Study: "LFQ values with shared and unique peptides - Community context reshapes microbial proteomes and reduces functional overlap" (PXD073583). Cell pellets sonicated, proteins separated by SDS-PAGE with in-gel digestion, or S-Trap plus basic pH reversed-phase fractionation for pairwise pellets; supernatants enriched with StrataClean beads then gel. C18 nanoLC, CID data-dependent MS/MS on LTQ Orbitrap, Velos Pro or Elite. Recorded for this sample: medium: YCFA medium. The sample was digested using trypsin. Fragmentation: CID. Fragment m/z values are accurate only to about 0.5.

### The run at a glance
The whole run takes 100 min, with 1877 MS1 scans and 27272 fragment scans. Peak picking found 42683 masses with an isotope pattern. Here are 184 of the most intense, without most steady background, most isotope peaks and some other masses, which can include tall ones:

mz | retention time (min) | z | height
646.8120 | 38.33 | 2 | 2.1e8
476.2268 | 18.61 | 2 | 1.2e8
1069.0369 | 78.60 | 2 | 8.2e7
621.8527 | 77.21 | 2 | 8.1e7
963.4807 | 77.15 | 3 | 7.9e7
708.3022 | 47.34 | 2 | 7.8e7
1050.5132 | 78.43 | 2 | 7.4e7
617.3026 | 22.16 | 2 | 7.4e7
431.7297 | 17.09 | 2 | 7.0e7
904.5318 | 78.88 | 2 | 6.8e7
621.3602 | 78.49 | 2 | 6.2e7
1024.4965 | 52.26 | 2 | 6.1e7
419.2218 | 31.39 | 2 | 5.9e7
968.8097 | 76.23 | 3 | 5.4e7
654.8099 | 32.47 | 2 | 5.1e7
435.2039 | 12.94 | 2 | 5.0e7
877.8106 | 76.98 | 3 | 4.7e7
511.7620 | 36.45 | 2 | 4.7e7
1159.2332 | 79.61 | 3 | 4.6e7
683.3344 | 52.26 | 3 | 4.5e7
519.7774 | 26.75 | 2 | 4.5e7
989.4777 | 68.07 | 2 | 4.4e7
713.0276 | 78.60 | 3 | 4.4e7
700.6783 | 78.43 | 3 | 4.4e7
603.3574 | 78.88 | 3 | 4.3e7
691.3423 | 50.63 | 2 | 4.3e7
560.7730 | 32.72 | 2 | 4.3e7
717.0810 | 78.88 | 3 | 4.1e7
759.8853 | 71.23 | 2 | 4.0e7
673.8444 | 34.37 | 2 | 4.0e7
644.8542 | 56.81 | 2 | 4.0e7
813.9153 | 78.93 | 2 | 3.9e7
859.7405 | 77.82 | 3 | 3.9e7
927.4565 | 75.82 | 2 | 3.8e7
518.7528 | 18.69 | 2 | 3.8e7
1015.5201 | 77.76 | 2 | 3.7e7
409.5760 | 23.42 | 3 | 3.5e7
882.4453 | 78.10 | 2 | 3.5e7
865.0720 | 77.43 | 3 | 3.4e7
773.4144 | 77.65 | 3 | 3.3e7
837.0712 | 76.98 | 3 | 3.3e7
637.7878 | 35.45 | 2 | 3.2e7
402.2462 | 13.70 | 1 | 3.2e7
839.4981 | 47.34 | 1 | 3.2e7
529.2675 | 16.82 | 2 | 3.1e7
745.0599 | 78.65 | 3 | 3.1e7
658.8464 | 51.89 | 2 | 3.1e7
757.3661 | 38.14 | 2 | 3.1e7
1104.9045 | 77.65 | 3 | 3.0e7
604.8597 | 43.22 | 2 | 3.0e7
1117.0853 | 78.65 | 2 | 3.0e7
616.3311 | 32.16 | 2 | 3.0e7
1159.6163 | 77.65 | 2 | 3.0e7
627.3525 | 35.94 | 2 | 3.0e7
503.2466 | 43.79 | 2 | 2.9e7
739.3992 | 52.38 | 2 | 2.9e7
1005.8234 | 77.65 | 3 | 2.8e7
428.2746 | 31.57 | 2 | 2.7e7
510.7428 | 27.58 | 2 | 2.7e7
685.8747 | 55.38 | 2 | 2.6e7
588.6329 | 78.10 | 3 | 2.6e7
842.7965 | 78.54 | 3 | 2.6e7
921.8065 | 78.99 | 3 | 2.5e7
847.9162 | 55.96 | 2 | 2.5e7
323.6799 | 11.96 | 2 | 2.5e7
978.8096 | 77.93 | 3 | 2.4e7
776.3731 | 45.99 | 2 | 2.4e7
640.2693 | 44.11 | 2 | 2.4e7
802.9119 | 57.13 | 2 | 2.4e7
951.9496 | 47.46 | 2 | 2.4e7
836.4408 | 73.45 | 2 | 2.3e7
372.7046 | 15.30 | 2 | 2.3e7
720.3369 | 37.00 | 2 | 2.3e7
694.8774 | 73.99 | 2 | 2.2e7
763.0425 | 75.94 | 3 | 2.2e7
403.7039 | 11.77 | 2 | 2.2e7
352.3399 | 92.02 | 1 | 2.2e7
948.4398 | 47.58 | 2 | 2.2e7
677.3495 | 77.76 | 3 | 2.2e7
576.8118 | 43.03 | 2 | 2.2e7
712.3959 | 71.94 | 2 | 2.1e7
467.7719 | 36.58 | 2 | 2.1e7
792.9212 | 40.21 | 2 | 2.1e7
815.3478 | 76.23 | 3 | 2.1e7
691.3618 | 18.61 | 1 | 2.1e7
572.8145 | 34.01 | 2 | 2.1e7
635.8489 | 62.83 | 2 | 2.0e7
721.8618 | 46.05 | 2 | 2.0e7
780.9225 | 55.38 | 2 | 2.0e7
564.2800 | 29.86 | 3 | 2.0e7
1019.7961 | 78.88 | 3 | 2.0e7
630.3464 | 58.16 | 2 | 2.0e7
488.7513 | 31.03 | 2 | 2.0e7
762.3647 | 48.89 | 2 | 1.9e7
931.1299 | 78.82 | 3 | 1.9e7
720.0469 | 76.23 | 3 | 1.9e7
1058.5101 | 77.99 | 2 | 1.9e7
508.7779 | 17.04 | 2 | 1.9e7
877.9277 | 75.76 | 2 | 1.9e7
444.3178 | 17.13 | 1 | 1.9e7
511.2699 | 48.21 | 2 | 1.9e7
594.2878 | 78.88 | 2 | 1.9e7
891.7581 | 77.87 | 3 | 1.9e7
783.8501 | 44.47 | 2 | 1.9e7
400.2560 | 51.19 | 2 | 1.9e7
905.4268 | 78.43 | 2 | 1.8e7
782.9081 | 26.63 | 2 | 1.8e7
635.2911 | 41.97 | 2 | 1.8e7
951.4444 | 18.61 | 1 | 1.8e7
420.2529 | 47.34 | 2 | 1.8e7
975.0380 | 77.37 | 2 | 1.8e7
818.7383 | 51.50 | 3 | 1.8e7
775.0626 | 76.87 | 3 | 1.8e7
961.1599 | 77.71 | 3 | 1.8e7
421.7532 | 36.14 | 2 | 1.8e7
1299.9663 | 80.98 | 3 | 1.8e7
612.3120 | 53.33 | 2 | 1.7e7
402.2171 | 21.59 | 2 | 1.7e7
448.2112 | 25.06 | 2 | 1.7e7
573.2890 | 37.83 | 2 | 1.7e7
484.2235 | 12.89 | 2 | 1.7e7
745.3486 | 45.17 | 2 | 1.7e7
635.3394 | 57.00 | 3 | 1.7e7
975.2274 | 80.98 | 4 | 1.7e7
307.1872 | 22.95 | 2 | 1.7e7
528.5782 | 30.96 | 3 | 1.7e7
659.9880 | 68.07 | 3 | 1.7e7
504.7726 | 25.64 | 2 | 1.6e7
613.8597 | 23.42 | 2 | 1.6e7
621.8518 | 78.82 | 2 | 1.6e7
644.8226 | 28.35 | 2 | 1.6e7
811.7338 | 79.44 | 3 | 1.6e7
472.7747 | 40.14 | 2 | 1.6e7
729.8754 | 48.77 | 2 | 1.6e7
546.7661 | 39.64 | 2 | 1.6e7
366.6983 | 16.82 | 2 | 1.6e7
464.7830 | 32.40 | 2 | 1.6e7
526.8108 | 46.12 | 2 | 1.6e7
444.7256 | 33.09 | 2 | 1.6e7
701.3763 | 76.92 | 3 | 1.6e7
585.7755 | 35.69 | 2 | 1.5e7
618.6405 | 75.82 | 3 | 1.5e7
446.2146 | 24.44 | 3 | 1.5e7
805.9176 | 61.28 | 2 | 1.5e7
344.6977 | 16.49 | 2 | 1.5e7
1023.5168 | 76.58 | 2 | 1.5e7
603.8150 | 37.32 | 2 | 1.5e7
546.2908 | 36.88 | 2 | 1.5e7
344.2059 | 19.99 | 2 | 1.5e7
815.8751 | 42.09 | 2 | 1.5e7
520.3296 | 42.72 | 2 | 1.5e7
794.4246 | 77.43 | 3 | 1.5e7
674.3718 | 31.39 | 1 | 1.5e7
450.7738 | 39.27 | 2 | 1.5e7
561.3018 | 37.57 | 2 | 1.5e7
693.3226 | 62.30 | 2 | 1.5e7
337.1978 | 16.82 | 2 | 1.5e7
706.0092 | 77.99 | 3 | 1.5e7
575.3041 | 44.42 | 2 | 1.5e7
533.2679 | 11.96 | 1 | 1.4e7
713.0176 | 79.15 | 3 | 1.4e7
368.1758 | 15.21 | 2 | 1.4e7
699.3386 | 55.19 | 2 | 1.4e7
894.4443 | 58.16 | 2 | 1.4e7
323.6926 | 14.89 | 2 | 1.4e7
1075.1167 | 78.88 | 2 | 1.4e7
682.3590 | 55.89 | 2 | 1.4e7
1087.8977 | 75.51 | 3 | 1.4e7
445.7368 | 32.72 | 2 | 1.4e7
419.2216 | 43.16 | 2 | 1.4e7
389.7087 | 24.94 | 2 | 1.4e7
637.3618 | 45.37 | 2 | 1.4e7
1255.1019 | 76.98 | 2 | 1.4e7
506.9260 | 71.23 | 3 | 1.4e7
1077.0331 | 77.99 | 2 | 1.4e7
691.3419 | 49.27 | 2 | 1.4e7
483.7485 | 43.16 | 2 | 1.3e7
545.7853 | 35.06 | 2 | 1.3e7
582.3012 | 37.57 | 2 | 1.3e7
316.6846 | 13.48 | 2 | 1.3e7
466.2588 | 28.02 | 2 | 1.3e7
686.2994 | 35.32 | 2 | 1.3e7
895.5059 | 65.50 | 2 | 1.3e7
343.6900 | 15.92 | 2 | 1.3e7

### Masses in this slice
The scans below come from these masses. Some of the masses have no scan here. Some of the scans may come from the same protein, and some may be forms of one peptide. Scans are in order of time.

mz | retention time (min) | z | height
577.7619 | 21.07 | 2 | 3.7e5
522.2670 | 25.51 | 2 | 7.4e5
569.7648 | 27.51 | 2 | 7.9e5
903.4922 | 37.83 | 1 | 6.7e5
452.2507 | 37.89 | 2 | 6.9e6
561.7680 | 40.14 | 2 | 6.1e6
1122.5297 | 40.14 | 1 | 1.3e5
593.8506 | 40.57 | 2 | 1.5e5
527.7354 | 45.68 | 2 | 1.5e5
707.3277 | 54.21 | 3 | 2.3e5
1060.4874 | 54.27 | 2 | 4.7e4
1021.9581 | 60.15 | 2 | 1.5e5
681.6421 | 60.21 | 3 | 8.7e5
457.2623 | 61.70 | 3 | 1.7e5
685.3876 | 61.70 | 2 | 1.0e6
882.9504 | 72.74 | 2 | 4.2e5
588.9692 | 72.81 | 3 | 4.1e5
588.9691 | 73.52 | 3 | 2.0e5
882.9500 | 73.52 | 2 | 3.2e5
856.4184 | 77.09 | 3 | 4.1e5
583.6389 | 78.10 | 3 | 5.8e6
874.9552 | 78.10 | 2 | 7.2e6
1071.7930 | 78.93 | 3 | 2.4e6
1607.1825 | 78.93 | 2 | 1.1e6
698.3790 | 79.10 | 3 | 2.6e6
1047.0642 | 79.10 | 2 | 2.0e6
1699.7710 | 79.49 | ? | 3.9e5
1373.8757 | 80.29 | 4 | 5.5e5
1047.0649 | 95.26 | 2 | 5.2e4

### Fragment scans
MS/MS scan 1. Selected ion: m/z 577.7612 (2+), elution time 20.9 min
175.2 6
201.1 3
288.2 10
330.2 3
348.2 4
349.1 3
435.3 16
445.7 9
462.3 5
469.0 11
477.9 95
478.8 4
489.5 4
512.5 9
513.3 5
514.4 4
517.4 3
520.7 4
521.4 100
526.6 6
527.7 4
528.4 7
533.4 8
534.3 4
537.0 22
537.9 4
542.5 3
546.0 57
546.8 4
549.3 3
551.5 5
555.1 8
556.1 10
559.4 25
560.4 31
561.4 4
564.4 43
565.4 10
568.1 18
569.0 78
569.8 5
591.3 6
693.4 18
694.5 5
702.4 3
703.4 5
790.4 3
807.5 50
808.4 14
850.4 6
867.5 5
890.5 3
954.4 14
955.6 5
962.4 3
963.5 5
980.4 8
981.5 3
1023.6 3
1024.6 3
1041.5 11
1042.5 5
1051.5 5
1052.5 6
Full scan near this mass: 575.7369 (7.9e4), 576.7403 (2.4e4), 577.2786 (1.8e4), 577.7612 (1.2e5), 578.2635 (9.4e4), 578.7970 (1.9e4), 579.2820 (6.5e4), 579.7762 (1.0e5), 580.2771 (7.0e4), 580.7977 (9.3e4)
Identified fragments: 175.2 [y1]; 288.2 [y2]; 435.3 [y3]; 564.4 [y4]; 693.4 [y5]; 807.5 [y6]; 954.4 [y7]; 477.9 [y7²⁺]; 1041.5 [y8]; 521.4 [y8²⁺]; 201.1 [b2]; 348.2 [b3]; 462.3 [b4]; 591.3 [b5]; 867.5 [b7]; 980.4 [b8]; 790.4 [y6-NH3]; 469.0 [y7-H2O²⁺]; 330.2 [b3-H2O]; 702.4 [b6-H2O]; 703.4 [b6-NH3]; 850.4 [b7-NH3]; 962.4 [b8-H2O]; 963.5 [b8-NH3]; 569.0 [prec-H2O²⁺]; 565.4 [y4 isotope]; 694.5 [y5 isotope]; 808.4 [y6 isotope]; 955.6 [y7 isotope]; 981.5 [b8 isotope]; 1042.5 [y8 isotope]
Candidates, best first:
1. ISM(+15.99)NEEM(+15.99)IR (99%)
Source protein: Flotillin (SAMN02745229_00320, A0A1M5QHN4, Butyrivibrio fibrisolvens)

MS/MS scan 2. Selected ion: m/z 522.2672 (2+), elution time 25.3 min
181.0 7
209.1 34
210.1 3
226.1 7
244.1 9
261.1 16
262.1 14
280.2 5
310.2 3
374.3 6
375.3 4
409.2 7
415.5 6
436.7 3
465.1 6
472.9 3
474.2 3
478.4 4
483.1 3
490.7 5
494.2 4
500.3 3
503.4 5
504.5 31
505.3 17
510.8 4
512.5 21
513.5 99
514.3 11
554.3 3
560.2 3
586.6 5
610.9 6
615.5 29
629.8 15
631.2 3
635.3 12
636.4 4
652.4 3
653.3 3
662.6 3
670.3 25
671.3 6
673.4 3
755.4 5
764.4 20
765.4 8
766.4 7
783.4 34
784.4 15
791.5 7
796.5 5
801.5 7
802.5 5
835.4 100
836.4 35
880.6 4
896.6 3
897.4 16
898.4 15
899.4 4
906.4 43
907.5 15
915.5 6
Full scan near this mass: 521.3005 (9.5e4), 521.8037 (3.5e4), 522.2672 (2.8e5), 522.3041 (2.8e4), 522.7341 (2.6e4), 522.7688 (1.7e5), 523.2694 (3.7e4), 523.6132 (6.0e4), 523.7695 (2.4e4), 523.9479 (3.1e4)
Identified fragments: 261.1 [y2]; 374.3 [y3]; 635.3 [y5]; 764.4 [y6]; 835.4 [y7]; 906.4 [y8]; 209.1 [b2]; 280.2 [b3]; 409.2 [b4]; 670.3 [b6]; 783.4 [b7]; 897.4 [b8]; 244.1 [y2-NH3]; 653.3 [b6-NH3]; 181.0 [a2]; 513.5 [prec-H2O²⁺]; 636.4 [y5 isotope]; 671.3 [b6 isotope]; 784.4 [b7 isotope]; 836.4 [y7 isotope]; 907.5 [y8 isotope]
Candidates, best first:
1. HAAENFLNK (99%)
Source protein: Flotillin (SAMN02745229_00320, A0A1M5QHN4, Butyrivibrio fibrisolvens)

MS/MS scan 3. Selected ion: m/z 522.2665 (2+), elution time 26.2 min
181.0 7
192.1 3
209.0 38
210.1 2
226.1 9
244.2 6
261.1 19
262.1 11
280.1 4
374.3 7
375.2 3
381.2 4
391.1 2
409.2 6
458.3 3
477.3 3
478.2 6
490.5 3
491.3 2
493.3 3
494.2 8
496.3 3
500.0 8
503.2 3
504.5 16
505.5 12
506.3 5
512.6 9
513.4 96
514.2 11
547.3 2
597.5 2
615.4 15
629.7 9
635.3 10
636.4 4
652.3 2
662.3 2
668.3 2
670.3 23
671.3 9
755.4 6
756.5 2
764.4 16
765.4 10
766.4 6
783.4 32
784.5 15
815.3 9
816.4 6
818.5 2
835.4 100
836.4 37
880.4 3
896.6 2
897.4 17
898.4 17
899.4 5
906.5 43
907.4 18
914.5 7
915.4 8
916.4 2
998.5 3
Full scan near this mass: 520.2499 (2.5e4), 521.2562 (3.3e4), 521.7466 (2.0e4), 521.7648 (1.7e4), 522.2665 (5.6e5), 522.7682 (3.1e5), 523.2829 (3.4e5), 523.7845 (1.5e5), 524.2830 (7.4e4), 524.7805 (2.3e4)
Same precursor as scan 2. Shared peaks include that scan's b7, b8, y2, y3, y5, y6, y7 and y8.
Identified fragments: 261.1 [y2]; 374.3 [y3]; 635.3 [y5]; 764.4 [y6]; 835.4 [y7]; 906.5 [y8]; 209.0 [b2]; 280.1 [b3]; 409.2 [b4]; 670.3 [b6]; 783.4 [b7]; 897.4 [b8]; 244.2 [y2-NH3]; 503.2 [y4-H2O]; 391.1 [b4-H2O]; 652.3 [b6-H2O]; 880.4 [b8-NH3]; 181.0 [a2]; 381.2 [a4]; 755.4 [a7]; 513.4 [prec-H2O²⁺]; 636.4 [y5 isotope]; 671.3 [b6 isotope]; 765.4 [y6 isotope]; 784.5 [b7 isotope]; 836.4 [y7 isotope]; 907.4 [y8 isotope]
Candidates, best first:
1. HAAENFLNK (99%)
Source protein: Flotillin (SAMN02745229_00320, A0A1M5QHN4, Butyrivibrio fibrisolvens)

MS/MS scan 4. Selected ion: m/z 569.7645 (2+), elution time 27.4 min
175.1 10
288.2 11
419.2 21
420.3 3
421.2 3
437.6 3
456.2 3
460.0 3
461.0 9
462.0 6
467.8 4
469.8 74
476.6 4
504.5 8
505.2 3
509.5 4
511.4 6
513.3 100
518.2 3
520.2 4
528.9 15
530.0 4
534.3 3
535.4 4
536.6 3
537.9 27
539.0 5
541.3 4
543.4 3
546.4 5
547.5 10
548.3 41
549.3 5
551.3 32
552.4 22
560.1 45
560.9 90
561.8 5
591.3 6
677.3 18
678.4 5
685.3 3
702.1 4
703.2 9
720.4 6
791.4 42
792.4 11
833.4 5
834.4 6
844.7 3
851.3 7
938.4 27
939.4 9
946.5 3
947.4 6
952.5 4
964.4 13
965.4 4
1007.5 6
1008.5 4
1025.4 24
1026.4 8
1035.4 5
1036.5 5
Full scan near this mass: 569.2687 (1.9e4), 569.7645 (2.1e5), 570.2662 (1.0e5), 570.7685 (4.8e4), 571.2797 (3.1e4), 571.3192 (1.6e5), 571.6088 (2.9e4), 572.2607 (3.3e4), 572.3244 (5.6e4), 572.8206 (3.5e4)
Against scan 1, this peptide measures about 15.99 Da lighter. Recurring here: that scan's b5, y1 and y2. Moved by the same mass: scan 1's b7 to 851.3, b8 to 964.4, y3 to 419.2, y4 to 548.3, y5 to 677.3.
Identified fragments: 175.1 [y1]; 288.2 [y2]; 419.2 [y3]; 548.3 [y4]; 677.3 [y5]; 791.4 [y6]; 938.4 [y7]; 469.8 [y7²⁺]; 1025.4 [y8]; 513.3 [y8²⁺]; 591.3 [b5]; 720.4 [b6]; 851.3 [b7]; 964.4 [b8]; 1007.5 [y8-H2O]; 703.2 [b6-NH3]; 833.4 [b7-H2O]; 834.4 [b7-NH3]; 946.5 [b8-H2O]; 947.4 [b8-NH3]; 560.9 [prec-H2O²⁺]; 420.3 [y3 isotope]; 549.3 [y4 isotope]; 678.4 [y5 isotope]; 792.4 [y6 isotope]; 939.4 [y7 isotope]; 965.4 [b8 isotope]; 1008.5 [y8-H2O isotope]; 1026.4 [y8 isotope]
Candidates, best first:
1. ISM(+15.99)NEEMIR (99%)
Source protein: Flotillin (SAMN02745229_00320, A0A1M5QHN4, Butyrivibrio fibrisolvens)

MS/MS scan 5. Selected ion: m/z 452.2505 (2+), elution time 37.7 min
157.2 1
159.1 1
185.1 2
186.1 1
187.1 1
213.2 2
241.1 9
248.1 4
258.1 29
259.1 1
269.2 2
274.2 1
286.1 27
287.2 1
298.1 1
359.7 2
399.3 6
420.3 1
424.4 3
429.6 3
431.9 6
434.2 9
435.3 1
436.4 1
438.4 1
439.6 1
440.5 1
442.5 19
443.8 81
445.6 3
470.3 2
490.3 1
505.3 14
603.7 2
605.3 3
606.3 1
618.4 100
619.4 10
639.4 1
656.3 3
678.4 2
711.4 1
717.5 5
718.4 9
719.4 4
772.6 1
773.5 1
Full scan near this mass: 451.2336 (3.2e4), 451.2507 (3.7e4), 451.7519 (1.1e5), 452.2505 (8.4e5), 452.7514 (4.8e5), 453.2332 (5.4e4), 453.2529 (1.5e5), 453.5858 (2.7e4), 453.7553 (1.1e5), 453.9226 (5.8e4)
Identified fragments: 248.1 [y2]; 434.2 [y4]; 505.3 [y5]; 618.4 [y6]; 717.5 [y7]; 286.1 [b2]; 399.3 [b3]; 470.3 [b4]; 656.3 [b6]; 269.2 [b2-NH3]; 258.1 [a2]; 435.3 [y4 isotope]; 619.4 [y6 isotope]
Candidates, best first:
1. WVLAGETK (99%)
Source protein: Zinc-ribbon domain-containing protein (SAMN02745229_03081, A0A1M6B3I8, Butyrivibrio fibrisolvens)

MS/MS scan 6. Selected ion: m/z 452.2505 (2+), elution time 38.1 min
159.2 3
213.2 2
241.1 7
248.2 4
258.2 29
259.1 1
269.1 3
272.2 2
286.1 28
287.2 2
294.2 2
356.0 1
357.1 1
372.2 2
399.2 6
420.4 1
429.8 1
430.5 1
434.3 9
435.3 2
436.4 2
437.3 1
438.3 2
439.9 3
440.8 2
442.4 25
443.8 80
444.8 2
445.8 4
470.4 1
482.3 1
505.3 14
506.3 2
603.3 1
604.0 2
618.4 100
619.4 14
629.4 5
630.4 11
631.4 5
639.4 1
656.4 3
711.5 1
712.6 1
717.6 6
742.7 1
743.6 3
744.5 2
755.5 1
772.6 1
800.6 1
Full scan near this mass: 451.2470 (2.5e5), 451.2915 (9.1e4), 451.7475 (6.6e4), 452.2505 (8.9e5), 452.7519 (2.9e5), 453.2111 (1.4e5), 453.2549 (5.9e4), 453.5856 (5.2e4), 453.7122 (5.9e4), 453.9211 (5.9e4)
Same precursor as scan 5 and at about the same time. Shared peaks include scan 5's b2, b3, b6, y2, y4, y5, y6 and y7.
Identified fragments: 248.2 [y2]; 434.3 [y4]; 505.3 [y5]; 618.4 [y6]; 717.6 [y7]; 286.1 [b2]; 399.2 [b3]; 656.4 [b6]; 258.2 [a2]; 435.3 [y4 isotope]; 506.3 [y5 isotope]; 619.4 [y6 isotope]
Candidates, best first:
1. WVLAGETK (98%)
Source protein: Zinc-ribbon domain-containing protein (SAMN02745229_03081, A0A1M6B3I8, Butyrivibrio fibrisolvens)

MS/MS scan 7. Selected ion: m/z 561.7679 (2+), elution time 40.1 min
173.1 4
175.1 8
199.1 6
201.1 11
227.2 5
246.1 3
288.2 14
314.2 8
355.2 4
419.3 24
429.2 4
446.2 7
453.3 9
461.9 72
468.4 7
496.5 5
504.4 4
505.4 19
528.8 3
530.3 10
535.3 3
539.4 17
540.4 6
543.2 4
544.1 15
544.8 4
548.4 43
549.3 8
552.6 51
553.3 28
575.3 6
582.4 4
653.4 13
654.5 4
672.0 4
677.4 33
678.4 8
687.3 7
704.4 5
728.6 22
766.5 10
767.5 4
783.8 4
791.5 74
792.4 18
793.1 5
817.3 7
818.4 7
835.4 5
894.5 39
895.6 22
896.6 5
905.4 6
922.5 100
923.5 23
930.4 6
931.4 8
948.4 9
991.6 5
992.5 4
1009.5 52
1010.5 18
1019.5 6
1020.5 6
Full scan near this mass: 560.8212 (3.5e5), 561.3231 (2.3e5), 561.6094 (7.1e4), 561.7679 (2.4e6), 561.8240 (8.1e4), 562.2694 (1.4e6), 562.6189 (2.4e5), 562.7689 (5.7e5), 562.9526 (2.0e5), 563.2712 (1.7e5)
Relative to scan 4, this peptide measures about 15.99 Da lighter. Shared peaks include scan 4's y1, y2, y3, y4, y5 and y6. Shifted by that mass: that scan's b5 to 575.3, b6 to 704.4, b7 to 835.4, b8 to 948.4, y7 to 922.5.
Identified fragments: 175.1 [y1]; 288.2 [y2]; 419.3 [y3]; 548.4 [y4]; 677.4 [y5]; 791.5 [y6]; 922.5 [y7]; 461.9 [y7²⁺]; 1009.5 [y8]; 505.4 [y8²⁺]; 201.1 [b2]; 446.2 [b4]; 575.3 [b5]; 704.4 [b6]; 835.4 [b7]; 948.4 [b8]; 530.3 [y4-H2O]; 905.4 [y7-NH3]; 314.2 [b3-H2O]; 429.2 [b4-NH3]; 687.3 [b6-NH3]; 817.3 [b7-H2O]; 930.4 [b8-H2O]; 931.4 [b8-NH3]; 173.1 [a2]; 552.6 [prec-H2O²⁺]; 549.3 [y4 isotope]; 678.4 [y5 isotope]; 792.4 [y6 isotope]; 923.5 [y7 isotope]; 1010.5 [y8 isotope]
Candidates, best first:
1. ISMNEEMIR (99%)
Source protein: Flotillin (SAMN02745229_00320, A0A1M5QHN4, Butyrivibrio fibrisolvens)

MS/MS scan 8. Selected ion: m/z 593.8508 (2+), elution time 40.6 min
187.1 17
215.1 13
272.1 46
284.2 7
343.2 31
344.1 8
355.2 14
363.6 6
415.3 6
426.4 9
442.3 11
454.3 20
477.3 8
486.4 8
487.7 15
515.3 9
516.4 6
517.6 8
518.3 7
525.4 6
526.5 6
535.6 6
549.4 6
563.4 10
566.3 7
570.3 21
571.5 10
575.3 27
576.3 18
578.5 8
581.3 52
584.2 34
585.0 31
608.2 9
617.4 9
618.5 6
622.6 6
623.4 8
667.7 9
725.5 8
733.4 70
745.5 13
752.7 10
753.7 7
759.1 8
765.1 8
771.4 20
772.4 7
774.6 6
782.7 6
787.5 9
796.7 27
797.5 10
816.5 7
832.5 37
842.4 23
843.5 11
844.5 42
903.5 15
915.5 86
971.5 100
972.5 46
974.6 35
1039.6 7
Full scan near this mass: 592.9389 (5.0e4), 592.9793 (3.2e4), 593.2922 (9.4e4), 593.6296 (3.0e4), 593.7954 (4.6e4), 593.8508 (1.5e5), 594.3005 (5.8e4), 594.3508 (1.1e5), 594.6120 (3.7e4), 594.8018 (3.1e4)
Identified fragments: 272.1 [y2]; 343.2 [y3]; 442.3 [y4]; 570.3 [y5]; 733.4 [y6]; 832.5 [y7]; 903.5 [y8]; 974.6 [y9]; 487.7 [y9²⁺]; 284.2 [b3]; 355.2 [b4]; 454.3 [b5]; 617.4 [b6]; 745.5 [b7]; 844.5 [b8]; 915.5 [b9]; 816.5 [a8]
Candidates, best first:
1. LVAAVYQVAPR (99%)
Source protein: Uncharacterized protein (SAMN02745229_03847, A0A1M6F459, Butyrivibrio fibrisolvens)

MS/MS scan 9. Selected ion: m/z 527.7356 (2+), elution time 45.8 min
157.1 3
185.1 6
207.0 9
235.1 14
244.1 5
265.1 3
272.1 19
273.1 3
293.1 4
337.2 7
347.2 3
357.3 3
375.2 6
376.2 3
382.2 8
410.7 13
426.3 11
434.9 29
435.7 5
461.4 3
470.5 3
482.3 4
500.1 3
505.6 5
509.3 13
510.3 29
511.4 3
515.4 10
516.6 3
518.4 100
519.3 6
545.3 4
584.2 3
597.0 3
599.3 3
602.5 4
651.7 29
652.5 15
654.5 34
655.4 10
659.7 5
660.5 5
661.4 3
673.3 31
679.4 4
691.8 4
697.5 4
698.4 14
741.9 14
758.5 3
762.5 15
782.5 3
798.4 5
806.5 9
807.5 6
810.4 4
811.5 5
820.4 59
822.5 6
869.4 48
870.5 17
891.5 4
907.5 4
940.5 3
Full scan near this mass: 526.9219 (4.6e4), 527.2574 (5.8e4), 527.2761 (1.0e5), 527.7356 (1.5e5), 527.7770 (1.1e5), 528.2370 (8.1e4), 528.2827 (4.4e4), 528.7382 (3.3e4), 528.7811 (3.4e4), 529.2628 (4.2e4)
Identified fragments: 347.2 [y3]; 510.3 [y4]; 673.3 [y5]; 337.2 [y5²⁺]; 820.4 [y6]; 410.7 [y6²⁺]; 891.5 [y7]; 235.1 [b2]; 382.2 [b3]; 545.3 [b4]; 157.1 [y1-H2O]; 207.0 [a2]; 518.4 [prec-H2O²⁺]; 511.4 [y4 isotope]
Candidates, best first:
1. YAFYYDGR (99%)
Source protein: Uncharacterized protein (SAMN02745229_03847, A0A1M6F459, Butyrivibrio fibrisolvens)

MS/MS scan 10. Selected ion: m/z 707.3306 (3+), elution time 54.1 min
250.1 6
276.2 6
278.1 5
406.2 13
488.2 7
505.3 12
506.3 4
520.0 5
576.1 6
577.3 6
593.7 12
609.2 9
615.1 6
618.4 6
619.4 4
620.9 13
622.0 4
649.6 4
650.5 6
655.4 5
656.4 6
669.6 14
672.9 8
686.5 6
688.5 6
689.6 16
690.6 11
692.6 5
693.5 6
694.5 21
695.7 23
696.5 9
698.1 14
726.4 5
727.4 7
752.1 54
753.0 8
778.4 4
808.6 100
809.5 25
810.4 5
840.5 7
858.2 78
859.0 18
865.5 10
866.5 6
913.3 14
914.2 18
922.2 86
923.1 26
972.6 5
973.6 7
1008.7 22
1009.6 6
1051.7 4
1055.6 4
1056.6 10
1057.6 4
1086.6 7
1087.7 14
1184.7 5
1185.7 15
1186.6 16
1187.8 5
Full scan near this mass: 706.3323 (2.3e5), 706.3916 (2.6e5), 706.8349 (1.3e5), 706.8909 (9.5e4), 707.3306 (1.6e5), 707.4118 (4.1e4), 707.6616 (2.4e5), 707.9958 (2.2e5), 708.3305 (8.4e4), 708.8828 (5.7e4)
Identified fragments: 276.2 [y2]; 520.0 [y9²⁺]; 620.9 [y11²⁺]; 694.5 [y12²⁺]; 752.1 [y13²⁺]; 808.6 [y14²⁺]; 858.2 [y15²⁺]; 922.2 [y16²⁺]; 669.6 [y17³⁺]; 278.1 [b2]; 406.2 [b3]; 505.3 [b4]; 618.4 [b5]; 865.5 [b15²⁺]; 973.6 [b17²⁺]; 250.1 [a2]; 506.3 [b4 isotope]
Candidates, best first:
1. NYQVLDFSDGEVHQPDTR (99%)
Source protein: Uncharacterized protein (SAMN02745229_03847, A0A1M6F459, Butyrivibrio fibrisolvens)

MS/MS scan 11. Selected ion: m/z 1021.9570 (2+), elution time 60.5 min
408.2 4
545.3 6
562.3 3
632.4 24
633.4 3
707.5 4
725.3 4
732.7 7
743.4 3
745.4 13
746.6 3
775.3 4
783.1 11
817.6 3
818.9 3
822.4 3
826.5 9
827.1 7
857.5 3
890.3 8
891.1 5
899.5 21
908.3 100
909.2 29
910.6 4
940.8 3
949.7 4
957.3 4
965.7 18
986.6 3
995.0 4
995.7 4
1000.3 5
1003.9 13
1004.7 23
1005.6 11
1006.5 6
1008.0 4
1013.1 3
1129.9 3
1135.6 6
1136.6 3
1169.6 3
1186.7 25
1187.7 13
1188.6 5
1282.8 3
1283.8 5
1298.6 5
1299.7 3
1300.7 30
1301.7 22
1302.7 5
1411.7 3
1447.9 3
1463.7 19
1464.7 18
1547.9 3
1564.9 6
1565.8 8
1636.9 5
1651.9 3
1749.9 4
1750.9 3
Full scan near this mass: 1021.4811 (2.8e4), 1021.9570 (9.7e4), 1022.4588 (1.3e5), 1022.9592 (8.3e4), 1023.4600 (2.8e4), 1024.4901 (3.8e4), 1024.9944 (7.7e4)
Identified fragments: 408.2 [y3]; 545.3 [y4]; 632.4 [y5]; 745.4 [y6]; 1186.7 [y9]; 1300.7 [y10]; 1463.7 [y11]; 1564.9 [y12]; 783.1 [y12²⁺]; 1651.9 [y13]; 826.5 [y13²⁺]; 908.3 [y14²⁺]; 965.7 [y15²⁺]; 743.4 [b6]; 857.5 [b7]; 1135.6 [b9]; 1298.6 [b10]; 1411.7 [b11]; 1749.9 [b14]; 1169.6 [y9-NH3]; 562.3 [b5-H2O]; 725.3 [b6-H2O]; 1013.1 [prec-H2O²⁺]; 633.4 [y5 isotope]; 746.6 [y6 isotope]; 1136.6 [b9 isotope]; 1187.7 [y9 isotope]; 1299.7 [b10 isotope]; 1301.7 [y10 isotope]; 1464.7 [y11 isotope]; 1750.9 [b14 isotope]
Candidates, best first:
1. IDYSTYNYDYLSHNFK (99%)
Source protein: Zinc-ribbon domain-containing protein (SAMN02745229_03081, A0A1M6B3I8, Butyrivibrio fibrisolvens)

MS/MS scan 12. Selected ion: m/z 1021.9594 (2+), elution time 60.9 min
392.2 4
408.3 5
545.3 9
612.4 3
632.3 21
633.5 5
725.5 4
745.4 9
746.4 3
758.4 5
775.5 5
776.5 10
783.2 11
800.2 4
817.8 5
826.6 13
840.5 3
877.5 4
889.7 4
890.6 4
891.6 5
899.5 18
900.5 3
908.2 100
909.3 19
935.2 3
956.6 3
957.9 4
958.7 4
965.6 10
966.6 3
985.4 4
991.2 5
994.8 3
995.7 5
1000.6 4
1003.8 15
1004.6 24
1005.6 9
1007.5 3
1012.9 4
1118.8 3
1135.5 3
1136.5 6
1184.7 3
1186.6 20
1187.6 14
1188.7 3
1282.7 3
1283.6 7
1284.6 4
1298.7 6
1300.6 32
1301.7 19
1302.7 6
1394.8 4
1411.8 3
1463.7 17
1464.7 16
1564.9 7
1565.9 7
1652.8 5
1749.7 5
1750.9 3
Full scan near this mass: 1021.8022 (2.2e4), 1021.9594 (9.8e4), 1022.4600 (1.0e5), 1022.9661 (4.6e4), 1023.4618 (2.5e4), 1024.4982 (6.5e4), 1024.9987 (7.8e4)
The same precursor as scan 11 and at about the same time. Shared peaks include that scan's y6, y9, y10, y11, y12²⁺, y13²⁺, y14²⁺ and y15²⁺.
Identified fragments: 408.3 [y3]; 545.3 [y4]; 632.3 [y5]; 745.4 [y6]; 1186.6 [y9]; 1300.6 [y10]; 1463.7 [y11]; 783.2 [y12²⁺]; 826.6 [y13²⁺]; 908.2 [y14²⁺]; 965.6 [y15²⁺]; 392.2 [b3]; 1135.5 [b9]; 1749.7 [b14]; 1282.7 [y10-H2O]; 1283.6 [y10-NH3]; 633.5 [y5 isotope]; 746.4 [y6 isotope]; 1187.6 [y9 isotope]; 1284.6 [y10-NH3 isotope]; 1301.7 [y10 isotope]; 1464.7 [y11 isotope]; 1750.9 [b14 isotope]
Candidates, best first:
1. IDYSTYNYDYLSHNFK (99%)
Source protein: Zinc-ribbon domain-containing protein (SAMN02745229_03081, A0A1M6B3I8, Butyrivibrio fibrisolvens)

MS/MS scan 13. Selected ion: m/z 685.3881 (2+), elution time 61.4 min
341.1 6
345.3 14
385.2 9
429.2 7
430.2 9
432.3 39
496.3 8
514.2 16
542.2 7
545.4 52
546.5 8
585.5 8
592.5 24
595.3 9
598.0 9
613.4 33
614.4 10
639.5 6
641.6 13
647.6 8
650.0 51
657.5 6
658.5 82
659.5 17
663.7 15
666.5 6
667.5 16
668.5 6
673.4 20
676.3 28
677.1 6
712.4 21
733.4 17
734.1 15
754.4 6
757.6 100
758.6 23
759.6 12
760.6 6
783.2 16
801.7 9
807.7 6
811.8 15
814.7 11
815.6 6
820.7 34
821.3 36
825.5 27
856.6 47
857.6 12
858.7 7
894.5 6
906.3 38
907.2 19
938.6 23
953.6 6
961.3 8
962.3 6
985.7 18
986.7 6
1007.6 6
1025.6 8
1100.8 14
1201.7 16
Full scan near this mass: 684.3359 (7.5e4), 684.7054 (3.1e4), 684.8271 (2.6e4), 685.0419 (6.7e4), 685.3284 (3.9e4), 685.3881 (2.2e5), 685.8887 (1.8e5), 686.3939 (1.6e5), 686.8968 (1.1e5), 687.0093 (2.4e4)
Identified fragments: 345.3 [y3]; 432.3 [y4]; 545.4 [y5]; 658.5 [y6]; 757.6 [y7]; 856.6 [y8]; 985.7 [y9]; 1100.8 [y10]; 1201.7 [y11]; 650.0 [y12²⁺]; 385.2 [b4]; 514.2 [b5]; 613.4 [b6]; 712.4 [b7]; 825.5 [b8]; 938.6 [b9]; 1025.6 [b10]; 592.5 [y11-H2O²⁺]; 496.3 [b5-H2O]; 595.3 [b6-H2O]; 1007.6 [b10-H2O]; 676.3 [prec-H2O²⁺]; 546.5 [y5 isotope]; 614.4 [b6 isotope]; 659.5 [y6 isotope]; 758.6 [y7 isotope]; 857.6 [y8 isotope]; 986.7 [y9 isotope]
Candidates, best first:
1. APTDEVVIISGLR (99%)
Source protein: Flotillin (SAMN02745229_00320, A0A1M5QHN4, Butyrivibrio fibrisolvens)

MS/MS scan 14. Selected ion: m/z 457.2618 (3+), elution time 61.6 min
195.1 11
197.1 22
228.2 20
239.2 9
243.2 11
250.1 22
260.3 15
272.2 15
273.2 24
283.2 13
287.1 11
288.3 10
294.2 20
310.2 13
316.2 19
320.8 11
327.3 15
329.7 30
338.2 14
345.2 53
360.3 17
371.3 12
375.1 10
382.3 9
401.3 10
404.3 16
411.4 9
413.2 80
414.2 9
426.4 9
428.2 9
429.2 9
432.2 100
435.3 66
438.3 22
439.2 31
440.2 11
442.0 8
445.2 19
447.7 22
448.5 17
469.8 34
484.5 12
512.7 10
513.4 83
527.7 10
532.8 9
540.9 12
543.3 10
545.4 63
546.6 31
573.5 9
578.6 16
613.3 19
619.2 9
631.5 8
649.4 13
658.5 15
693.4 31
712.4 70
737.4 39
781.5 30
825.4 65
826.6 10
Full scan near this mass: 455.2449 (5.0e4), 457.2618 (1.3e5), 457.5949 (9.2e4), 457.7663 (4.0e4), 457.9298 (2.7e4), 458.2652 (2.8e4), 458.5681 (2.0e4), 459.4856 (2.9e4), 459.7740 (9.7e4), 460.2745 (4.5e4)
Same neutral mass as scan 13, at another charge and at about the same time. The peaks in common include scan 13's b6, b7, b8, y3, y4, y5 and y6.
Identified fragments: 345.2 [y3]; 432.2 [y4]; 545.4 [y5]; 658.5 [y6]; 329.7 [y6²⁺]; 613.3 [b6]; 712.4 [b7]; 825.4 [b8]; 413.2 [b8²⁺]; 469.8 [b9²⁺]; 513.4 [b10²⁺]; 826.6 [b8 isotope]
Candidates, best first:
1. APTDEVVIISGLR (99%)
Source protein: Flotillin (SAMN02745229_00320, A0A1M5QHN4, Butyrivibrio fibrisolvens)

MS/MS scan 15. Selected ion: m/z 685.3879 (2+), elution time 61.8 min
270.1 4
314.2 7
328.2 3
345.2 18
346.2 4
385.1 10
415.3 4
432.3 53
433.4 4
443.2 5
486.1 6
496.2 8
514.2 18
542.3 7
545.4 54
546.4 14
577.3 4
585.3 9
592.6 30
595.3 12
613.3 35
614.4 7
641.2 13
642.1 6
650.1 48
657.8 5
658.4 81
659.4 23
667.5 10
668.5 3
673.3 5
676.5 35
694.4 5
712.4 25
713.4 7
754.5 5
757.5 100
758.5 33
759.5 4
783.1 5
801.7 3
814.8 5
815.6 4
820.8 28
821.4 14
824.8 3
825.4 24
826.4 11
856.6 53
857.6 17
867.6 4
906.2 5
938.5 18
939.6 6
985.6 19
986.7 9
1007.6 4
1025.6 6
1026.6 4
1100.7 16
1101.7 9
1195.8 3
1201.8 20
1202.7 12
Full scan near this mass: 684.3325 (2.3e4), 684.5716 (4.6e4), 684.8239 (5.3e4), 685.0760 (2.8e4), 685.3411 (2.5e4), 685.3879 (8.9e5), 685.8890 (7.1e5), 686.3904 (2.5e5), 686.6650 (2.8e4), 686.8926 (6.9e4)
Same precursor as scan 13 and at about the same time. Shared peaks include scan 13's y5, y6, y7, y8, y9, y10, y11 and y12²⁺.
Identified fragments: 345.2 [y3]; 432.3 [y4]; 545.4 [y5]; 658.4 [y6]; 757.5 [y7]; 856.6 [y8]; 985.6 [y9]; 1100.7 [y10]; 1201.8 [y11]; 650.1 [y12²⁺]; 270.1 [b3]; 385.1 [b4]; 514.2 [b5]; 613.3 [b6]; 712.4 [b7]; 825.4 [b8]; 938.5 [b9]; 1025.6 [b10]; 1195.8 [b12]; 328.2 [y3-NH3]; 415.3 [y4-NH3]; 592.6 [y11-H2O²⁺]; 496.2 [b5-H2O]; 595.3 [b6-H2O]; 694.4 [b7-H2O]; 1007.6 [b10-H2O]; 585.3 [a6]; 676.5 [prec-H2O²⁺]; 433.4 [y4 isotope]; 546.4 [y5 isotope]; 614.4 [b6 isotope]; 659.4 [y6 isotope]; 713.4 [b7 isotope]; 758.5 [y7 isotope]; 826.4 [b8 isotope]; 857.6 [y8 isotope]; 939.6 [b9 isotope]; 986.7 [y9 isotope]; 1026.6 [b10 isotope]; 1101.7 [y10 isotope]; 1202.7 [y11 isotope]
Candidates, best first:
1. APTDEVVIISGLR (99%)
Source protein: Flotillin (SAMN02745229_00320, A0A1M5QHN4, Butyrivibrio fibrisolvens)

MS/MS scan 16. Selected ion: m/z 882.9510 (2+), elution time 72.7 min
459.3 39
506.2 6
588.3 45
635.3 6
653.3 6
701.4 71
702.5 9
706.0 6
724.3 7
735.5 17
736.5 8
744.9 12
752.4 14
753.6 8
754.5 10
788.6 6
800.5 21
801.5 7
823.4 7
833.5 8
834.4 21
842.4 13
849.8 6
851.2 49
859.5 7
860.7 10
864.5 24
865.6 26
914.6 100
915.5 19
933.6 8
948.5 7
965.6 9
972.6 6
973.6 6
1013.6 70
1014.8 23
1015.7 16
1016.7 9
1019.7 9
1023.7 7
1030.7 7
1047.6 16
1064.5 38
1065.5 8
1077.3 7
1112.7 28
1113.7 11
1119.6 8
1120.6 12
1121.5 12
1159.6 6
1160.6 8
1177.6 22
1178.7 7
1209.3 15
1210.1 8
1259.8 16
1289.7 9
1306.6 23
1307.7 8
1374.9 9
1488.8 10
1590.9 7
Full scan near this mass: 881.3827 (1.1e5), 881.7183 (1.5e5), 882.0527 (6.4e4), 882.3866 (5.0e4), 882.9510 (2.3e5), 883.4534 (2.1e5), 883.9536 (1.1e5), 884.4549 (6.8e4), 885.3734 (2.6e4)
Identified fragments: 459.3 [y4]; 588.3 [y5]; 701.4 [y6]; 800.5 [y7]; 914.6 [y8]; 1013.6 [y9]; 1112.7 [y10]; 1259.8 [y11]; 1374.9 [y12]; 1488.8 [y13]; 744.9 [y13²⁺]; 506.2 [b4]; 653.3 [b5]; 752.4 [b6]; 965.6 [b8]; 1064.5 [b9]; 1177.6 [b10]; 1306.6 [b11]; 1590.9 [b14]; 635.3 [b5-H2O]; 833.5 [b7-H2O]; 834.4 [b7-NH3]; 948.5 [b8-NH3]; 1159.6 [b10-H2O]; 1160.6 [b10-NH3]; 724.3 [a6]; 823.4 [a7]; 702.5 [y6 isotope]; 753.6 [b6 isotope]; 915.5 [y8 isotope]; 1014.8 [y9 isotope]; 1065.5 [b9 isotope]; 1113.7 [y10 isotope]; 1178.7 [b10 isotope]; 1307.7 [b11 isotope]
Candidates, best first:
1. YINDM(+15.99)VVNVLEGNLR (99%)
Source protein: Flotillin (SAMN02745229_00320, A0A1M5QHN4, Butyrivibrio fibrisolvens)

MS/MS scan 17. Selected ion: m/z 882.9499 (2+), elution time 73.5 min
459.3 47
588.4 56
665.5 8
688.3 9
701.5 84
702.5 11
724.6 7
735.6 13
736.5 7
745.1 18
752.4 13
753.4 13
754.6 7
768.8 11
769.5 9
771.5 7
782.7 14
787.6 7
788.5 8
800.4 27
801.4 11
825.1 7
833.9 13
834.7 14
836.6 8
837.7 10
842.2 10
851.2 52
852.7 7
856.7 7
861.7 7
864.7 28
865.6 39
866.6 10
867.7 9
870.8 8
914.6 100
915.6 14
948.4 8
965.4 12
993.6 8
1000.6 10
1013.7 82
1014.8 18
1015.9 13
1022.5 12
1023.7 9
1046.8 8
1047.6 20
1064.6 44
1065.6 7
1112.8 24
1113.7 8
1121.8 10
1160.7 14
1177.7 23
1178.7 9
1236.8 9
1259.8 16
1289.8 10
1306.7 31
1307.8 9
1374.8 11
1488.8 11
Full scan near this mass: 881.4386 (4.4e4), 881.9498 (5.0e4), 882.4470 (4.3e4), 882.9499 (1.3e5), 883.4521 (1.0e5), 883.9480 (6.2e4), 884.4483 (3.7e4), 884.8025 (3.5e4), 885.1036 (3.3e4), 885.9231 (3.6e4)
Same precursor as scan 16. Shared peaks include that scan's y7, y8, y9, y10, y11, y12, y13 and y13²⁺.
Identified fragments: 459.3 [y4]; 588.4 [y5]; 701.5 [y6]; 800.4 [y7]; 914.6 [y8]; 1013.7 [y9]; 1112.8 [y10]; 1259.8 [y11]; 1374.8 [y12]; 1488.8 [y13]; 745.1 [y13²⁺]; 752.4 [b6]; 1064.6 [b9]; 1177.7 [b10]; 1306.7 [b11]; 948.4 [b8-NH3]; 1047.6 [b9-NH3]; 1160.7 [b10-NH3]; 724.6 [a6]; 702.5 [y6 isotope]; 801.4 [y7 isotope]; 915.6 [y8 isotope]; 1014.8 [y9 isotope]; 1065.6 [b9 isotope]; 1113.7 [y10 isotope]; 1178.7 [b10 isotope]; 1307.8 [b11 isotope]
Candidates, best first:
1. YINDM(+15.99)VVNVLEGNLR (99%)
Source protein: Flotillin (SAMN02745229_00320, A0A1M5QHN4, Butyrivibrio fibrisolvens)

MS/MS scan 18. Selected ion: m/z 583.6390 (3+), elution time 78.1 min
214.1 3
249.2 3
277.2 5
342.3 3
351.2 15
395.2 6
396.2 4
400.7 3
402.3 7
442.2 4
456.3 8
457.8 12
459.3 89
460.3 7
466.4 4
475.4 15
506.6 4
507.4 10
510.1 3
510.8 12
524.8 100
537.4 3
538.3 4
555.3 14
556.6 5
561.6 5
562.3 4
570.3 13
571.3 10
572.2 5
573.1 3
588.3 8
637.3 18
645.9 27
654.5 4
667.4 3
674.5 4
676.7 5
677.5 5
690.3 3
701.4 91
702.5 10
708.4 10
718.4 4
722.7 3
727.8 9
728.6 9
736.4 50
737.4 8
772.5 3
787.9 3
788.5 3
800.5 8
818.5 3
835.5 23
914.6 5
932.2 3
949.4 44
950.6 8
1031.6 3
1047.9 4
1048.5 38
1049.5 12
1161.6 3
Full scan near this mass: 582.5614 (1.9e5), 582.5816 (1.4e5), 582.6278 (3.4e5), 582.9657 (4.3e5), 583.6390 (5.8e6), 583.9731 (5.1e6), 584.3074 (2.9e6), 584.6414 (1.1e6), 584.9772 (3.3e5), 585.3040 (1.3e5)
Relative to scan 17, the neutral mass is about 15.99 Da lighter. Recurring here: that scan's y4, y5, y6, y7 and y8. Moved by the same mass: scan 17's b6 to 736.4, b9 to 1048.5, b10 to 1161.6.
Identified fragments: 402.3 [y3]; 459.3 [y4]; 588.3 [y5]; 701.4 [y6]; 351.2 [y6²⁺]; 800.5 [y7]; 400.7 [y7²⁺]; 914.6 [y8]; 457.8 [y8²⁺]; 507.4 [y9²⁺]; 277.2 [b2]; 637.3 [b5]; 736.4 [b6]; 835.5 [b7]; 949.4 [b8]; 475.4 [b8²⁺]; 1048.5 [b9]; 524.8 [b9²⁺]; 1161.6 [b10]; 645.9 [b11²⁺]; 674.5 [b12²⁺]; 570.3 [y5-H2O]; 727.8 [y13-H2O²⁺]; 718.4 [b6-H2O]; 1031.6 [b9-NH3]; 249.2 [a2]; 708.4 [a6]; 460.3 [y4 isotope]; 702.5 [y6 isotope]; 737.4 [b6 isotope]; 950.6 [b8 isotope]; 1049.5 [b9 isotope]
Candidates, best first:
1. YINDMVVNVLEGNLR (99%)
Source protein: Flotillin (SAMN02745229_00320, A0A1M5QHN4, Butyrivibrio fibrisolvens)

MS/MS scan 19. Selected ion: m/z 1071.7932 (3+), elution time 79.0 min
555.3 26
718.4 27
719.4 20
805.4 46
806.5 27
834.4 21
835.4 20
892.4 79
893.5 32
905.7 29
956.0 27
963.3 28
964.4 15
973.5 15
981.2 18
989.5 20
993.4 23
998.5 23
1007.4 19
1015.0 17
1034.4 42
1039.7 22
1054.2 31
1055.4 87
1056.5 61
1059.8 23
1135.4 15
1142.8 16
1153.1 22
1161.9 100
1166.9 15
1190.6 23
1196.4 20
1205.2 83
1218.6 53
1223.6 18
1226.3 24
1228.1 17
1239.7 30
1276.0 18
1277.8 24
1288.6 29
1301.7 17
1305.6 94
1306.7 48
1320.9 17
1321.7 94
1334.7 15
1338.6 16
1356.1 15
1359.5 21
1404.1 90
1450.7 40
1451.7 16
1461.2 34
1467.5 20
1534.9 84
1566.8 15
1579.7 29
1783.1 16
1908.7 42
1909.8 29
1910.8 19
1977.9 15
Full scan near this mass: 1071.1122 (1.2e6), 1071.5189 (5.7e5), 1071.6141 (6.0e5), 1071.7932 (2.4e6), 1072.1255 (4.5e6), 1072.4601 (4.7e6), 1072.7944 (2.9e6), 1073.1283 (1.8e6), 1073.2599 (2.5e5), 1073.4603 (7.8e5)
Identified fragments: 555.3 [y4]; 718.4 [y5]; 805.4 [y6]; 892.4 [y7]; 1055.4 [y8]; 1218.6 [y9]; 1305.6 [y10]; 1190.6 [y20²⁺]; 834.4 [b7]; 963.3 [b8]; 1034.4 [b9]; 1135.4 [b10]; 1579.7 [b14]; 905.7 [b16²⁺]; 1908.7 [b17]; 998.5 [b18²⁺]; 1161.9 [b20²⁺]; 1205.2 [b21²⁺]; 1404.1 [b24²⁺]; 1288.6 [y10-NH3]; 989.5 [b18-H2O²⁺]; 1239.7 [b22-H2O²⁺]; 806.5 [y6 isotope]; 893.5 [y7 isotope]; 964.4 [b8 isotope]; 1056.5 [y8 isotope]; 1306.7 [y10 isotope]; 1909.8 [b17 isotope]
Candidates, best first:
1. VYGMYGYEATSDLEDDVSYYSSYFNFK (99%)
Source protein: Zinc-ribbon domain-containing protein (SAMN02745229_03081, A0A1M6B3I8, Butyrivibrio fibrisolvens)

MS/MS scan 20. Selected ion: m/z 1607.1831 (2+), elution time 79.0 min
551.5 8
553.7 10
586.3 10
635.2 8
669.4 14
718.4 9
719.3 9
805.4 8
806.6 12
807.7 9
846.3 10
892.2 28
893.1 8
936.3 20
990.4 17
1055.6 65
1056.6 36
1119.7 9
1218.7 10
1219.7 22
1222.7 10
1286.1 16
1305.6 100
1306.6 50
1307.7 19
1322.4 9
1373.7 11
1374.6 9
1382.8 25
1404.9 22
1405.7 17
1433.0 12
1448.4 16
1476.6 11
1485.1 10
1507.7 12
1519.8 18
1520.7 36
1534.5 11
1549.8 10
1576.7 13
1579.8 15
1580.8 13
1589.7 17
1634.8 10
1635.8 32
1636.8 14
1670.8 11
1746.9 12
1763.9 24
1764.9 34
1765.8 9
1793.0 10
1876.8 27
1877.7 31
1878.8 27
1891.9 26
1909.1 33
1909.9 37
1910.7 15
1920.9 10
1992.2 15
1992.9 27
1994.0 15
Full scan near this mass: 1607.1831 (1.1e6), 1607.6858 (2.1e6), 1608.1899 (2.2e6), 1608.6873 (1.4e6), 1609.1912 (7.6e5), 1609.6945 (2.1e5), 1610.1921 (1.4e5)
The same neutral mass as scan 19, at another charge and at about the same time. Shared peaks include scan 19's b14, b17, y5, y6, y8, y9 and y10.
Identified fragments: 718.4 [y5]; 805.4 [y6]; 1055.6 [y8]; 1218.7 [y9]; 1305.6 [y10]; 1404.9 [y11]; 1519.8 [y12]; 1634.8 [y13]; 1763.9 [y14]; 1876.8 [y15]; 1222.7 [b11]; 1579.8 [b14]; 1909.1 [b17]; 1746.9 [y14-NH3]; 586.3 [a5]; 806.6 [a7]; 1056.6 [y8 isotope]; 1306.6 [y10 isotope]; 1405.7 [y11 isotope]; 1580.8 [b14 isotope]; 1877.7 [y15 isotope]
Candidates, best first:
1. VYGMYGYEATSDLEDDVSYYSSYFNFK (90%)
Source protein: Zinc-ribbon domain-containing protein (SAMN02745229_03081, A0A1M6B3I8, Butyrivibrio fibrisolvens)

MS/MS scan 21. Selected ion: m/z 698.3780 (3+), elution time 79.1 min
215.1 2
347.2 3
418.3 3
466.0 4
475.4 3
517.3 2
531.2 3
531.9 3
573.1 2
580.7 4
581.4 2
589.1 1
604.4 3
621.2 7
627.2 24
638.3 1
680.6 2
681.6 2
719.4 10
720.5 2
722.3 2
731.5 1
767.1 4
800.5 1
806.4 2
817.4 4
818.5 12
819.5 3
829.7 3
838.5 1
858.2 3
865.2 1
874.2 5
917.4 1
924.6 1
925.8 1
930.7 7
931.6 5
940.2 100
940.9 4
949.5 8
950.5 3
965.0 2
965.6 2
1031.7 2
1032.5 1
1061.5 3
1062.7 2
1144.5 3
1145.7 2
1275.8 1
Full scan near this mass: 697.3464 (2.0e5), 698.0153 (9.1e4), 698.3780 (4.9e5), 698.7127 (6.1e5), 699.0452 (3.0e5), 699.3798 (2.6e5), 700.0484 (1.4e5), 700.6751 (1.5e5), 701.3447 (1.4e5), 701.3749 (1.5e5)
Identified fragments: 347.2 [y3]; 418.3 [y4]; 604.4 [y6]; 719.4 [y7]; 818.5 [y8]; 949.5 [y9]; 475.4 [y9²⁺]; 1062.7 [y10]; 531.9 [y10²⁺]; 940.2 [y17²⁺]; 1144.5 [b10]; 874.2 [b16²⁺]; 720.5 [y7 isotope]; 819.5 [y8 isotope]; 950.5 [y9 isotope]; 1145.7 [b10 isotope]
Candidates, best first:
1. TIPTLDYINIMVDSVATVK (99%)
Source protein: Flotillin (SAMN02745229_00320, A0A1M5QHN4, Butyrivibrio fibrisolvens)

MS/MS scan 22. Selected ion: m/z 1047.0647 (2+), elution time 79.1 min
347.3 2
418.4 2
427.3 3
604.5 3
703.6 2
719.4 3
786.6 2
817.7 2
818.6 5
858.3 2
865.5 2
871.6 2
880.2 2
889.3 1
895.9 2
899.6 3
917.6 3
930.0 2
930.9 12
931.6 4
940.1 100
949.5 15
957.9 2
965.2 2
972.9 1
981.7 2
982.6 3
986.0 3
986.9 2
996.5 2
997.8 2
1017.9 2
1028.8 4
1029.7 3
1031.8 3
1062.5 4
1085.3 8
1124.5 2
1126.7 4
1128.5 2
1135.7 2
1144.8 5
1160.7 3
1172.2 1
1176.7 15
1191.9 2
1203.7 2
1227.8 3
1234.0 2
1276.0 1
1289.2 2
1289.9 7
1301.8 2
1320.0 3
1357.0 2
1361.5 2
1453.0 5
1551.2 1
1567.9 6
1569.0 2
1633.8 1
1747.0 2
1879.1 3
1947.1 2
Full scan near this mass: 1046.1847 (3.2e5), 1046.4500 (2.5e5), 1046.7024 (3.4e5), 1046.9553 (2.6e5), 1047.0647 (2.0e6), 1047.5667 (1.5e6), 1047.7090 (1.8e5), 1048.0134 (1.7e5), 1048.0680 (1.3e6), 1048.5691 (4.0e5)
The same neutral mass as scan 21, at another charge and at about the same time. The peaks in common include that scan's b10, y4, y6, y7, y8, y9, y10 and y17²⁺.
Identified fragments: 418.4 [y4]; 604.5 [y6]; 719.4 [y7]; 818.6 [y8]; 949.5 [y9]; 1062.5 [y10]; 1176.7 [y11]; 1289.9 [y12]; 1453.0 [y13]; 1567.9 [y14]; 1879.1 [y17]; 940.1 [y17²⁺]; 917.6 [b8]; 1144.8 [b10]; 1747.0 [b16]; 931.6 [y9-H2O]; 930.9 [y17-H2O²⁺]; 786.6 [b7-H2O]; 899.6 [b8-H2O]; 1126.7 [b10-H2O]; 1569.0 [y14 isotope]
Candidates, best first:
1. TIPTLDYINIMVDSVATVK (99%)
Source protein: Flotillin (SAMN02745229_00320, A0A1M5QHN4, Butyrivibrio fibrisolvens)

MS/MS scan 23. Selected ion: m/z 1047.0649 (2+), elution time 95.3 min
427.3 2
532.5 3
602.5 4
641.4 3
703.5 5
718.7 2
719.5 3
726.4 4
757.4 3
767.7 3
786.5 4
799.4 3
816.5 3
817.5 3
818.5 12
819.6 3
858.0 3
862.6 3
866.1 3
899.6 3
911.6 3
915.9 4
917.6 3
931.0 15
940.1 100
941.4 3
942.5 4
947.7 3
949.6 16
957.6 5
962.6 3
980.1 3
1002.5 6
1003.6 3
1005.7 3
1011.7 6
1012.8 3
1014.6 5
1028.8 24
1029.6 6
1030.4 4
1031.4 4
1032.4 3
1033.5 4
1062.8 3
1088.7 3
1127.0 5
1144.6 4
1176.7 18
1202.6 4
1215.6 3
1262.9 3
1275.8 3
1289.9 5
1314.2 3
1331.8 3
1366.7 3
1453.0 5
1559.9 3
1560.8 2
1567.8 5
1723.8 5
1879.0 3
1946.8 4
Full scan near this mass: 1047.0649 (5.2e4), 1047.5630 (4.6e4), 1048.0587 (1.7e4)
Same precursor as scan 22, but 16 min later. The peaks in common include scan 22's y9, y10, y11, y12, y13, y14, y17 and y17²⁺.
Identified fragments: 719.5 [y7]; 818.5 [y8]; 949.6 [y9]; 1062.8 [y10]; 1176.7 [y11]; 1289.9 [y12]; 1453.0 [y13]; 1567.8 [y14]; 1879.0 [y17]; 940.1 [y17²⁺]; 641.4 [b6]; 917.6 [b8]; 1144.6 [b10]; 1275.8 [b11]; 931.0 [y17-H2O²⁺]; 786.5 [b7-H2O]; 899.6 [b8-H2O]; 1014.6 [b9-NH3]; 1559.9 [b14-NH3]; 819.6 [y8 isotope]; 1560.8 [b14-NH3 isotope]
Candidates, best first:
1. TIPTLDYINIMVDSVATVK (99%)
Source protein: Flotillin (SAMN02745229_00320, A0A1M5QHN4, Butyrivibrio fibrisolvens)

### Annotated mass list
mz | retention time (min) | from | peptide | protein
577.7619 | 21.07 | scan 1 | ISM(+15.99)NEEM(+15.99)IR | Flotillin (A0A1M5QHN4)
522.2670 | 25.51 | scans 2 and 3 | HAAENFLNK | Flotillin (A0A1M5QHN4)
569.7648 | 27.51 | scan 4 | ISM(+15.99)NEEMIR | Flotillin (A0A1M5QHN4)
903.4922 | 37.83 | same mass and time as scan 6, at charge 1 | WVLAGETK | Zinc-ribbon domain-containing protein (A0A1M6B3I8)
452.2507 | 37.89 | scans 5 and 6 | WVLAGETK | Zinc-ribbon domain-containing protein (A0A1M6B3I8)
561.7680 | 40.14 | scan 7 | ISMNEEMIR | Flotillin (A0A1M5QHN4)
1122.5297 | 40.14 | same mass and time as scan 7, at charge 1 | ISMNEEMIR | Flotillin (A0A1M5QHN4)
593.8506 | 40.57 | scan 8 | LVAAVYQVAPR | Uncharacterized protein (A0A1M6F459)
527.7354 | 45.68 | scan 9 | YAFYYDGR | Uncharacterized protein (A0A1M6F459)
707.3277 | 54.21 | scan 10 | NYQVLDFSDGEVHQPDTR | Uncharacterized protein (A0A1M6F459)
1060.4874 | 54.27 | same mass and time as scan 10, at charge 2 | NYQVLDFSDGEVHQPDTR | Uncharacterized protein (A0A1M6F459)
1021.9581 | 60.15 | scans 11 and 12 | IDYSTYNYDYLSHNFK | Zinc-ribbon domain-containing protein (A0A1M6B3I8)
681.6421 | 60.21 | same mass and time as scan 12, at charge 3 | IDYSTYNYDYLSHNFK | Zinc-ribbon domain-containing protein (A0A1M6B3I8)
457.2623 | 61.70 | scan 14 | APTDEVVIISGLR | Flotillin (A0A1M5QHN4)
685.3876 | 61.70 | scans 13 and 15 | APTDEVVIISGLR | Flotillin (A0A1M5QHN4)
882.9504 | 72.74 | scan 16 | YINDM(+15.99)VVNVLEGNLR | Flotillin (A0A1M5QHN4)
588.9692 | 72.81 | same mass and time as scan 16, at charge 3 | YINDM(+15.99)VVNVLEGNLR | Flotillin (A0A1M5QHN4)
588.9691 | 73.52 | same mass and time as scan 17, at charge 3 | YINDM(+15.99)VVNVLEGNLR | Flotillin (A0A1M5QHN4)
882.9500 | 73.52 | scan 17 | YINDM(+15.99)VVNVLEGNLR | Flotillin (A0A1M5QHN4)
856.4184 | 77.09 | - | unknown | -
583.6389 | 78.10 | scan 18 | YINDMVVNVLEGNLR | Flotillin (A0A1M5QHN4)
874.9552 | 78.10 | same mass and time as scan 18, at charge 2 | YINDMVVNVLEGNLR | Flotillin (A0A1M5QHN4)
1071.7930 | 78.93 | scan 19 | VYGMYGYEATSDLEDDVSYYSSYFNFK | Zinc-ribbon domain-containing protein (A0A1M6B3I8)
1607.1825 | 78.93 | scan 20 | VYGMYGYEATSDLEDDVSYYSSYFNFK | Zinc-ribbon domain-containing protein (A0A1M6B3I8)
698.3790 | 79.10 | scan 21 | TIPTLDYINIMVDSVATVK | Flotillin (A0A1M5QHN4)
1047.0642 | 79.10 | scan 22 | TIPTLDYINIMVDSVATVK | Flotillin (A0A1M5QHN4)
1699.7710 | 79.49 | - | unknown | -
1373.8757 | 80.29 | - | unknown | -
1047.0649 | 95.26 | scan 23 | TIPTLDYINIMVDSVATVK | Flotillin (A0A1M5QHN4)

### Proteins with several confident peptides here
- Scans 1, 2, 3, 4, 7, 13, 14, 15, 16, 17, 18, 21, 22 and 23: 5 peptides of Flotillin (SAMN02745229_00320, A0A1M5QHN4, Butyrivibrio fibrisolvens). These scans cover residues 27-39, 76-112 and 116-130 of its 499 residues.
- Scans 5, 6, 11, 12, 19 and 20: 3 peptides of Zinc-ribbon domain-containing protein (SAMN02745229_03081, A0A1M6B3I8, Butyrivibrio fibrisolvens). These scans cover residues 430-445 and 450-484 of its 536 residues.
- Scans 8, 9 and 10: 3 peptides of Uncharacterized protein (SAMN02745229_03847, A0A1M6F459, Butyrivibrio fibrisolvens). These scans cover residues 121-146 and 157-167 of its 172 residues.